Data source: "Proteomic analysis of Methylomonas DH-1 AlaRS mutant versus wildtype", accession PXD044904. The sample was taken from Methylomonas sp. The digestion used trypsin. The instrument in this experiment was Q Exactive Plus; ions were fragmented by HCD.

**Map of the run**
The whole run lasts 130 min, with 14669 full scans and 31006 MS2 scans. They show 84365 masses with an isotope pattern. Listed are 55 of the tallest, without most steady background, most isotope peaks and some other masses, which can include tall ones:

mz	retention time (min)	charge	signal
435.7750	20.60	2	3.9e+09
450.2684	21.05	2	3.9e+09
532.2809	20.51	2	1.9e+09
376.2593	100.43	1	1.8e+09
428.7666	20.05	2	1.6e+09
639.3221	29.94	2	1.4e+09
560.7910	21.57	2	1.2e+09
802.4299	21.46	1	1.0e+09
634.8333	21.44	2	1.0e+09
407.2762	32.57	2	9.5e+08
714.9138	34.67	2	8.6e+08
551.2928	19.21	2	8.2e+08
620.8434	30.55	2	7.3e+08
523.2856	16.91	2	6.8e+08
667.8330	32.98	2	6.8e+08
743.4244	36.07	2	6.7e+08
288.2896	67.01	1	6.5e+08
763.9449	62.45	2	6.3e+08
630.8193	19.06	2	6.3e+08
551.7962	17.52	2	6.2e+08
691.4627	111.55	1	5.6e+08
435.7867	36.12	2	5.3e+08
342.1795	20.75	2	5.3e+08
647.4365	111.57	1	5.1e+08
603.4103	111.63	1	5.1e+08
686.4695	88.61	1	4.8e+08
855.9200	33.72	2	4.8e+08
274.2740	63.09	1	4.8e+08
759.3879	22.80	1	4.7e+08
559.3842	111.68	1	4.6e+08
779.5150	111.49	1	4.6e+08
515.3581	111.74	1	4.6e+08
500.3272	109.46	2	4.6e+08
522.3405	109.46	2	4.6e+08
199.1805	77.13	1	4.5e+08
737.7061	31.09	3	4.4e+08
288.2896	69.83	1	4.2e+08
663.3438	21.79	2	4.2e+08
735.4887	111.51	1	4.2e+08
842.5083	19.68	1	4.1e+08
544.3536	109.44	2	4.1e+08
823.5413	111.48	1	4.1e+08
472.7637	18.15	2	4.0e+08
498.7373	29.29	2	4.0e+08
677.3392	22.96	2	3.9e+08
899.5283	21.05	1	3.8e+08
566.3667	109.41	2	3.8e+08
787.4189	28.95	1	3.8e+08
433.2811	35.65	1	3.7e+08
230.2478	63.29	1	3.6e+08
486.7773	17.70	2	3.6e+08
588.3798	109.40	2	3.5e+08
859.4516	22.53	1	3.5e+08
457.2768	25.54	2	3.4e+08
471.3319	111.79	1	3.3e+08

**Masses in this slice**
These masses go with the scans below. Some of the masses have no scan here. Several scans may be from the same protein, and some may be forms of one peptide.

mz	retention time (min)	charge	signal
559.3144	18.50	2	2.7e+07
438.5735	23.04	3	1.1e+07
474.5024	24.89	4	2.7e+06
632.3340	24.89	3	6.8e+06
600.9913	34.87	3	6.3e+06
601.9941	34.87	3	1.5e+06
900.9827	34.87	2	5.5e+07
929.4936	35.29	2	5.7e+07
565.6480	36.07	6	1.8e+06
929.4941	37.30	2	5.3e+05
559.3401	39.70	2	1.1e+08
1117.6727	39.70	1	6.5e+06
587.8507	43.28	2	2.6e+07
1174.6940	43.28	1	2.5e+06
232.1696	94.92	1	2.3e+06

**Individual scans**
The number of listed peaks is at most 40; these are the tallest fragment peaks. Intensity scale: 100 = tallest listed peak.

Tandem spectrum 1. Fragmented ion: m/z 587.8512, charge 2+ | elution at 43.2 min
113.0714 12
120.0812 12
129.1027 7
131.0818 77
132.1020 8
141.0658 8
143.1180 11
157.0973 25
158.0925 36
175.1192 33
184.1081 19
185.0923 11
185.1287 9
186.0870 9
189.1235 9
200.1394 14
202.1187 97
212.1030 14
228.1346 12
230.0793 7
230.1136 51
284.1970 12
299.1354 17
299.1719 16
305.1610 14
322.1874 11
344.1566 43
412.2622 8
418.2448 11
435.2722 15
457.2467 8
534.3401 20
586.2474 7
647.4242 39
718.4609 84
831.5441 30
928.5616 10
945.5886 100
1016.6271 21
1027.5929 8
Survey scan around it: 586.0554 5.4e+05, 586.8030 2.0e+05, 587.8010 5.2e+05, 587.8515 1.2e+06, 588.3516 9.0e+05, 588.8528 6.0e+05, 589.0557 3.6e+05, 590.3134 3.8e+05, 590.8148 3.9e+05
Candidates:
* (+57.02)-TANIALVLFR | 85%
From: Large ribosomal subunit protein uL2 (rplB, A0A291INL5, Methylomonas koyamae)
Peaks accounted for: 945.5886 = y8, 202.1187 = a2, 718.4609 = y6, 131.0818 = a1, 230.1136 = b2, 344.1566 = b3, 647.4242 = y5, 158.0925 = y1-NH3, 175.1192 = y1, 831.5441 = y7, 1016.6271 = y9, 534.3401 = y4, 299.1719 = internal ANI, 435.2722 = y3, 212.1030 = b2-H2O, 200.1394 = internal NI-CO, 305.1610 = y2-NH3, 228.1346 = internal NI, 284.1970 = internal ALV, 120.0812 = F immonium, 322.1874 = y2, 418.2448 = y3-NH3, 928.5616 = y8-NH3, 186.0870 = internal AN, 185.1287 = internal IA

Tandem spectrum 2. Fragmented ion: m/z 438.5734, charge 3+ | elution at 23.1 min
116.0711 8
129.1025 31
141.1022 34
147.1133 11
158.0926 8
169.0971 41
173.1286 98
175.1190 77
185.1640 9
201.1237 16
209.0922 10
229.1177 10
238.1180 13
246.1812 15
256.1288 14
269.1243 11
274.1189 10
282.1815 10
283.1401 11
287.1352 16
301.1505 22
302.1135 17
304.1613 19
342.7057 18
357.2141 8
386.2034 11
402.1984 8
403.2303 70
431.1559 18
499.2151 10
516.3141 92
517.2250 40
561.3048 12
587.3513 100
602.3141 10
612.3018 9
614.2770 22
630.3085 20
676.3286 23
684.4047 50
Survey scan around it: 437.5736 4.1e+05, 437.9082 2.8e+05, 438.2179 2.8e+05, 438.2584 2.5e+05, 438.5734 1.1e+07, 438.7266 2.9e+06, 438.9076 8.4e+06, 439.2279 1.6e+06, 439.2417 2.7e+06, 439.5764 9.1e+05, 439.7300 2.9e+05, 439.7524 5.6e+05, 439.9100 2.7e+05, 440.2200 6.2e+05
Candidates:
* (+57.02)-DKTDIPAIVER | 50%
* (+57.02)-DKTDIPALVER | 20%
Leucine and isoleucine cannot be told apart here.
From: Large ribosomal subunit protein uL2 (rplB, A0A291INL5, Methylomonas koyamae), if the peptide is right
Fragments explained for the first candidate: 587.3513 = y5, 516.3141 = y4, 175.1190 = y1, 403.2303 = y3, 684.4047 = y6, 169.0971 = internal PA, 517.2250 = b4, 141.1022 = internal PA-CO, 301.1505 = b2, 630.3085 = b5, 304.1613 = y2, 342.7057 = y6^2, 201.1237 = internal DI-CO, 287.1352 = y2-NH3, 386.2034 = y3-NH3, 283.1401 = b2-H2O, 602.3141 = a5, 229.1177 = internal DI, 499.2151 = b4-H2O, 282.1815 = internal IPA, 612.3018 = b5-H2O, 158.0926 = y1-NH3, 402.1984 = b3

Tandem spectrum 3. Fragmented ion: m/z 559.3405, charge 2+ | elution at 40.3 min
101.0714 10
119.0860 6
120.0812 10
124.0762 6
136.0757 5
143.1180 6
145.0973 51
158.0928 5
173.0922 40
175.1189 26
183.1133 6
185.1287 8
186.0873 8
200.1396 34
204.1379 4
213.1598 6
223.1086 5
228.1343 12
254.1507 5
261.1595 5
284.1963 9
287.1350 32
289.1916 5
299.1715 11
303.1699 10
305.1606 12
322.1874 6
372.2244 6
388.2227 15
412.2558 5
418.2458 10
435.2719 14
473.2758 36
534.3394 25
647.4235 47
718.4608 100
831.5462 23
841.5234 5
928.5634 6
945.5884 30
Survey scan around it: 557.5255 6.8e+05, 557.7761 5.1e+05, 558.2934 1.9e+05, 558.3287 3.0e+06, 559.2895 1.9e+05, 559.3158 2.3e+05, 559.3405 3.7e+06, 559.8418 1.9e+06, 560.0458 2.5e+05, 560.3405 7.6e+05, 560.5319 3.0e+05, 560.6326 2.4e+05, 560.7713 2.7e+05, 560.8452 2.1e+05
Against scan 1, this peptide measures about 57.02 Da lighter. Shared peaks include that scan's y1, y2, y3, y4, y5, y6, y7 and y8. Shifted by that mass: scan 1's b2 to 173.0922, b3 to 287.1350.
Candidates:
* TANIALVLFR | 99%
From: Large ribosomal subunit protein uL2 (rplB, A0A291INL5, Methylomonas koyamae)
Peaks accounted for: 718.4608 = y6, 145.0973 = a2, 647.4235 = y5, 173.0922 = b2, 200.1396 = internal NI-CO, 287.1350 = b3, 945.5884 = y8, 175.1189 = y1, 534.3394 = y4, 831.5462 = y7, 435.2719 = y3, 305.1606 = y2-NH3, 228.1343 = internal NI, 299.1715 = internal ANI, 418.2458 = y3-NH3, 120.0812 = F immonium, 284.1963 = internal ALV, 186.0873 = internal AN, 185.1287 = internal IA, 322.1874 = y2, 213.1598 = internal LV, 928.5634 = y8-NH3, 158.0928 = y1-NH3, 261.1595 = internal LF, 412.2558 = internal NIAL

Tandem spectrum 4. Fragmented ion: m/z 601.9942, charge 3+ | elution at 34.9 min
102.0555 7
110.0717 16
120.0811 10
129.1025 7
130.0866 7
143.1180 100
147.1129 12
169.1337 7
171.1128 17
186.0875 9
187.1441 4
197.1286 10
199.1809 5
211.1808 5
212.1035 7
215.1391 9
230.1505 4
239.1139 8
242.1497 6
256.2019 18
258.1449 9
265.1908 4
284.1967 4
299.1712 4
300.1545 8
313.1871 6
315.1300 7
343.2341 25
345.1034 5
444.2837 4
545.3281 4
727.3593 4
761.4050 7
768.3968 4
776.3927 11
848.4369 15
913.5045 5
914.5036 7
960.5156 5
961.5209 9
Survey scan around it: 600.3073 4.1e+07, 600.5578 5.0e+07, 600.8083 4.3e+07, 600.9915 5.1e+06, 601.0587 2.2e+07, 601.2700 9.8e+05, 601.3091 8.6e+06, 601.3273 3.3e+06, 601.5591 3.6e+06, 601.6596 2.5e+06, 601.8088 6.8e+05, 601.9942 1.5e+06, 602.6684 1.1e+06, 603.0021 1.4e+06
Candidates:
* GIEIGQEILSSETTPVK picked at isotope +3 | 99%
From: Large ribosomal subunit protein uL2 (rplB, A0A291INL5, Methylomonas koyamae)
Peaks accounted for: 143.1180 = a2, 343.2341 = y3, 171.1128 = b2, 848.4369 = y8, 147.1129 = y1, 197.1286 = internal PV, 961.5209 = y9, 186.0875 = internal GQ, 300.1545 = b3, 102.0555 = E immonium, 315.1300 = internal GQE, 169.1337 = internal PV-CO, 130.0866 = y1-NH3, 761.4050 = y7, 129.1025 = y1-H2O, 299.1712 = internal IGQ, 444.2837 = y4, 545.3281 = y5, 727.3593 = b7

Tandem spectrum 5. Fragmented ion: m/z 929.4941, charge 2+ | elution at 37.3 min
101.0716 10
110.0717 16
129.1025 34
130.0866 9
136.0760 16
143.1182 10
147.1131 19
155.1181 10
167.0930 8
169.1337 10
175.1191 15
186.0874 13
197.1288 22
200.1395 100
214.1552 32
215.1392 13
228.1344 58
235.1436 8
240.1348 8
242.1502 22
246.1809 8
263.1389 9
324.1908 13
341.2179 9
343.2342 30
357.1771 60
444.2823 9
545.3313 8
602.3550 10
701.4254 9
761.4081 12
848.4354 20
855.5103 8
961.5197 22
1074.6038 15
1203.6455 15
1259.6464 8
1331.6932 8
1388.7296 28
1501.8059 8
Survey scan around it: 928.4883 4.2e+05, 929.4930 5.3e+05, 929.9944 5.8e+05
Candidates:
* (+57.02)-GIEIGQEILSSETTPVK | 70%
From: Large ribosomal subunit protein uL2 (rplB, A0A291INL5, Methylomonas koyamae), if the peptide is right
Peaks accounted for: 200.1395 = a2, 357.1771 = b3, 228.1344 = b2, 129.1025 = y1-H2O, 343.2342 = y3, 1388.7296 = y13, 961.5197 = y9, 197.1288 = internal PV, 848.4354 = y8, 147.1131 = y1, 1203.6455 = y11, 1074.6038 = y10, 186.0874 = internal GQ, 761.4081 = y7, 101.0716 = Q immonium, 169.1337 = internal PV-CO, 130.0866 = y1-NH3, 444.2823 = y4, 545.3313 = y5, 1501.8059 = y14, 246.1809 = y2

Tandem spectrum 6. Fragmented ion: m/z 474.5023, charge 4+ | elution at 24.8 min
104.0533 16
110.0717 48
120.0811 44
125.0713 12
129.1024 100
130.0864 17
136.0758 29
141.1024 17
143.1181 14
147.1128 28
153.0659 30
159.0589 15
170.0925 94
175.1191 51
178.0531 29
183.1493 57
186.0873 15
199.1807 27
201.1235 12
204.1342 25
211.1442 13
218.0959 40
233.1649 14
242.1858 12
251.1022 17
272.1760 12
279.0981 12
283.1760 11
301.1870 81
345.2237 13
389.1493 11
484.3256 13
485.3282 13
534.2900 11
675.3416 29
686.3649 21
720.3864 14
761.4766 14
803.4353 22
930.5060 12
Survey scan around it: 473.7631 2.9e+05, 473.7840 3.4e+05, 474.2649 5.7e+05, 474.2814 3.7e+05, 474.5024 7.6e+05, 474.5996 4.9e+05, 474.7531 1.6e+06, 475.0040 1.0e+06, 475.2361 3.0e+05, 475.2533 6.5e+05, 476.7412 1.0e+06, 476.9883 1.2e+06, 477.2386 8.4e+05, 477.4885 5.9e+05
Candidates:
* NMPLGTTLHC(+57.02)VELKPGK | 90%
From: Large ribosomal subunit protein uL2 (rplB, A0A291INL5, Methylomonas koyamae)
Peaks accounted for: 129.1024 = y1-H2O, 301.1870 = y3, 110.0717 = H immonium, 218.0959 = a2, 147.1128 = y1, 204.1342 = y2, 130.0864 = y1-NH3, 104.0533 = M immonium, 720.3864 = y13^2, 930.5060 = y8, 534.2900 = y9^2, 283.1760 = y3-H2O, 389.1493 = internal C(+57.02)VE

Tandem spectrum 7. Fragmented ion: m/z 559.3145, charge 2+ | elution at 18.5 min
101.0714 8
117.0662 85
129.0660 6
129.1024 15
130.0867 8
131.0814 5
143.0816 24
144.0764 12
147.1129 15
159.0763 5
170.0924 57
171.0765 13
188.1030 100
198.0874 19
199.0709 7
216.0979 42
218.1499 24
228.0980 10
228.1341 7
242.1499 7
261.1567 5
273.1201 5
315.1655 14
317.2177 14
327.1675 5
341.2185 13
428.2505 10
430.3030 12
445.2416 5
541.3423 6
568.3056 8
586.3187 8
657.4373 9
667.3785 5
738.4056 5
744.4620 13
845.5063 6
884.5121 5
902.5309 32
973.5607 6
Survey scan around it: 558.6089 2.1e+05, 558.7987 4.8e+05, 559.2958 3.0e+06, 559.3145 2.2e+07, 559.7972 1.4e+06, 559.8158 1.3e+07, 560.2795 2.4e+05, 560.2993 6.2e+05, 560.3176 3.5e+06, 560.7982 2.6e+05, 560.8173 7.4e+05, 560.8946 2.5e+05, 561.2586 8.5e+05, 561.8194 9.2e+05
Candidates:
* (+57.02)-SAGTSVQLVAK | 75%
From: Large ribosomal subunit protein uL2 (rplB, A0A291INL5, Methylomonas koyamae), if the peptide is right
Peaks accounted for: 188.1030 = a2, 117.0662 = a1, 216.0979 = b2, 902.5309 = y9, 218.1499 = y2, 198.0874 = b2-H2O, 147.1129 = y1, 129.1024 = y1-H2O, 317.2177 = y3, 315.1655 = internal SVQ, 744.4620 = y7, 341.2185 = internal VQL, 430.3030 = y4, 428.2505 = internal SVQL, 101.0714 = Q immonium, 130.0867 = y1-NH3, 228.1341 = internal VQ, 242.1499 = internal QL, 845.5063 = y8, 129.0660 = internal AG, 973.5607 = y10, 159.0763 = internal GT, 131.0814 = internal GT-CO, 273.1201 = b3, 884.5121 = y9-H2O

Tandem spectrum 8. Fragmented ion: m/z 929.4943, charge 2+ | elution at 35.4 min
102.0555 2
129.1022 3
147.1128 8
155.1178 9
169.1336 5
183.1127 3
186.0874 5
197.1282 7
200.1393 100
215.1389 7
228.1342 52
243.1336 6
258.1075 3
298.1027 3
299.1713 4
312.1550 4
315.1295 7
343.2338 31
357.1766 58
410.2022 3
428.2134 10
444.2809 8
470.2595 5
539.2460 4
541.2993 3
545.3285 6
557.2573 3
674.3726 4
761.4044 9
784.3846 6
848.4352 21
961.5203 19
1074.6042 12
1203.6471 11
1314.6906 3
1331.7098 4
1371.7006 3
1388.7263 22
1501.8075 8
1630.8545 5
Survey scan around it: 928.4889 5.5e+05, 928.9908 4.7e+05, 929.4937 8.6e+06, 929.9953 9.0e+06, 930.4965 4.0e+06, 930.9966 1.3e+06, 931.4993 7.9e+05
Candidates:
* (+57.02)-GIEIGQEILSSETTPVK | 70%
From: Large ribosomal subunit protein uL2 (rplB, A0A291INL5, Methylomonas koyamae), if the peptide is right
Peaks accounted for: 200.1393 = a2, 357.1766 = b3, 228.1342 = b2, 343.2338 = y3, 1388.7263 = y13, 848.4352 = y8, 961.5203 = y9, 1074.6042 = y10, 1203.6471 = y11, 428.2134 = internal EIGQ, 761.4044 = y7, 444.2809 = y4, 147.1128 = y1, 1501.8075 = y14, 215.1389 = internal IE-CO, 197.1282 = internal PV, 315.1295 = internal GQE, 784.3846 = b7, 243.1336 = internal IE, 545.3285 = y5, 186.0874 = internal GQ, 1630.8545 = y15, 470.2595 = b4, 169.1336 = internal PV-CO, 1331.7098 = y12, 674.3726 = y6, 299.1713 = internal IGQ, 1371.7006 = y13-NH3, 258.1075 = internal QE, 129.1022 = y1-H2O, 102.0555 = E immonium

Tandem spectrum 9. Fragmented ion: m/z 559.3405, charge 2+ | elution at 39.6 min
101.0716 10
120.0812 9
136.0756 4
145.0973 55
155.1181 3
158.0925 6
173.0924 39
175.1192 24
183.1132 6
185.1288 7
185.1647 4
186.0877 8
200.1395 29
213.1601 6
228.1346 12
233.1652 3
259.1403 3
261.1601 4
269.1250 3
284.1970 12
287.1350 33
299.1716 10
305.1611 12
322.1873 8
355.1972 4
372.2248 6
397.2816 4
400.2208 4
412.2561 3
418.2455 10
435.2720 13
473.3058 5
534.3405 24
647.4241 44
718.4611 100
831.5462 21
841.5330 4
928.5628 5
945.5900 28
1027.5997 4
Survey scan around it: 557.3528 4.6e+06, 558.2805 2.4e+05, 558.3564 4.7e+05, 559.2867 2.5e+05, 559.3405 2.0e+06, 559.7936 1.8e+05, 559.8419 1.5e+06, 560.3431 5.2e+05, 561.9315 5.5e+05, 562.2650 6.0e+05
The same precursor as scan 3. The peaks in common include scan 3's y1, y2, y3, y4, y5, y6, y7 and y8.
Candidates:
* TANIALVLFR | 99%
From: Large ribosomal subunit protein uL2 (rplB, A0A291INL5, Methylomonas koyamae)
Peaks accounted for: 718.4611 = y6, 145.0973 = a2, 647.4241 = y5, 173.0924 = b2, 287.1350 = b3, 200.1395 = internal NI-CO, 945.5900 = y8, 175.1192 = y1, 534.3405 = y4, 831.5462 = y7, 435.2720 = y3, 305.1611 = y2-NH3, 284.1970 = internal ALV, 228.1346 = internal NI, 418.2455 = y3-NH3, 299.1716 = internal ANI, 120.0812 = F immonium, 322.1873 = y2, 186.0877 = internal AN, 185.1288 = internal IA, 158.0925 = y1-NH3, 213.1601 = internal LV, 372.2248 = a4, 928.5628 = y8-NH3, 400.2208 = b4, 185.1647 = internal LV-CO, 397.2816 = internal IALV, 261.1601 = internal LF, 233.1652 = internal LF-CO, 259.1403 = a3, 269.1250 = b3-H2O, 412.2561 = internal NIAL

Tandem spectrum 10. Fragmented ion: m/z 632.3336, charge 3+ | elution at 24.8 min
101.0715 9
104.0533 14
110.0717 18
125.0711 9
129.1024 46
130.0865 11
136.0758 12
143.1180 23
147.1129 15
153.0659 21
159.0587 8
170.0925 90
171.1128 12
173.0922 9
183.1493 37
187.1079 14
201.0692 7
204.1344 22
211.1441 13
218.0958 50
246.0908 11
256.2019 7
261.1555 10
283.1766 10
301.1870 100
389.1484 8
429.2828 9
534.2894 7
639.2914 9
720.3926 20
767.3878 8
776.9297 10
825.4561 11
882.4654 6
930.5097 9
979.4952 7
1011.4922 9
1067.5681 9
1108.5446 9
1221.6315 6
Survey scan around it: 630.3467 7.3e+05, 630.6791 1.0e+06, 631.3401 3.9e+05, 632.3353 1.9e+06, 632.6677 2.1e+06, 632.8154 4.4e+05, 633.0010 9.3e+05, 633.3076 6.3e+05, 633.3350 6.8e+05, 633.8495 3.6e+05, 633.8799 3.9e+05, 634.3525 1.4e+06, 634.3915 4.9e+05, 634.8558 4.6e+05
The same neutral mass as scan 6, at another charge and at about the same time. Shared peaks include scan 6's y1, y2, y3, y8, y9^2 and y13^2.
Candidates:
* NMPLGTTLHC(+57.02)VELKPGK | 99%
From: Large ribosomal subunit protein uL2 (rplB, A0A291INL5, Methylomonas koyamae)
Peaks accounted for: 301.1870 = y3, 218.0958 = a2, 129.1024 = y1-H2O, 183.1493 = internal PL-CO, 143.1180 = internal LG-CO, 204.1344 = y2, 720.3926 = y13^2, 110.0717 = H immonium, 147.1129 = y1, 187.1079 = y2-NH3, 104.0533 = M immonium, 211.1441 = internal PL, 171.1128 = internal LG, 825.4561 = y15^2, 130.0865 = y1-NH3, 246.0908 = b2, 283.1766 = y3-H2O, 776.9297 = y14^2, 429.2828 = y4, 930.5097 = y8, 1067.5681 = y9, 389.1484 = internal C(+57.02)VE, 534.2894 = y9^2, 882.4654 = y16-NH3^2

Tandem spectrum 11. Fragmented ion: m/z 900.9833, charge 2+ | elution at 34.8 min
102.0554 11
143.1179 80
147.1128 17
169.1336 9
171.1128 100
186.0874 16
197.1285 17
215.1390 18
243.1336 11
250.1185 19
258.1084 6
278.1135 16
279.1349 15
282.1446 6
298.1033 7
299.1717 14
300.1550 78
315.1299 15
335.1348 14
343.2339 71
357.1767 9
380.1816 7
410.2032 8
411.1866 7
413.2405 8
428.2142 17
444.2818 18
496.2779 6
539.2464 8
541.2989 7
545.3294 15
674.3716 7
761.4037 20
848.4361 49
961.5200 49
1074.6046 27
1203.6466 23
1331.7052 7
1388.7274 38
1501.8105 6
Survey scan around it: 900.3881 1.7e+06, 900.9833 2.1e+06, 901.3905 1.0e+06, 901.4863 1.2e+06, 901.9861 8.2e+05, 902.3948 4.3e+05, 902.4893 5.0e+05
Candidates:
* GIEIGQEILSSETTPVK | 99%
From: Large ribosomal subunit protein uL2 (rplB, A0A291INL5, Methylomonas koyamae)
Peaks accounted for: 171.1128 = b2, 143.1179 = a2, 300.1550 = b3, 343.2339 = y3, 961.5200 = y9, 848.4361 = y8, 1388.7274 = y13, 1074.6046 = y10, 1203.6466 = y11, 761.4037 = y7, 444.2818 = y4, 215.1390 = internal IE-CO, 197.1285 = internal PV, 428.2142 = internal EIGQ, 147.1128 = y1, 186.0874 = internal GQ, 315.1299 = internal GQE, 545.3294 = y5, 299.1717 = internal IGQ, 102.0554 = E immonium, 243.1336 = internal IE, 169.1336 = internal PV-CO, 413.2405 = b4, 674.3716 = y6, 1331.7052 = y12, 258.1084 = internal QE, 282.1446 = b3-H2O, 1501.8105 = y14

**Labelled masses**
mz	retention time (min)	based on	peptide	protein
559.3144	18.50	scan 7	(+57.02)-SAGTSVQLVAK (uncertain)	rplB, if the peptide is right
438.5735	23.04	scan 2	(+57.02)-DKTDIPAIVER (uncertain)	rplB, if the peptide is right
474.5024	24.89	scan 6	NMPLGTTLHC(+57.02)VELKPGK	rplB
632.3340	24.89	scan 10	NMPLGTTLHC(+57.02)VELKPGK	rplB
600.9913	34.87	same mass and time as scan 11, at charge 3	GIEIGQEILSSETTPVK	rplB
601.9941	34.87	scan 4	GIEIGQEILSSETTPVK picked at isotope +3	rplB
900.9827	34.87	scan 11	GIEIGQEILSSETTPVK	rplB
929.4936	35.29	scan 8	(+57.02)-GIEIGQEILSSETTPVK (uncertain)	rplB, if the peptide is right
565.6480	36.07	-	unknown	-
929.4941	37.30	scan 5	(+57.02)-GIEIGQEILSSETTPVK (uncertain)	rplB, if the peptide is right
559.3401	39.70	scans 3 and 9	TANIALVLFR	rplB
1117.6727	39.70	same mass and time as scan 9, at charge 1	TANIALVLFR	rplB
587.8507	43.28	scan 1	(+57.02)-TANIALVLFR	rplB
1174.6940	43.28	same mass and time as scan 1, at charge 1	(+57.02)-TANIALVLFR	rplB
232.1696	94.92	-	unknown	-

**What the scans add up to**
- Scans 1, 3, 4, 6, 9, 10 and 11: 3 peptides of Large ribosomal subunit protein uL2 (rplB, A0A291INL5, Methylomonas koyamae). These scans cover residues 88-97, 109-125 and 134-150 of its 275 residues. Scans 2, 5, 7 and 8 may belong here too.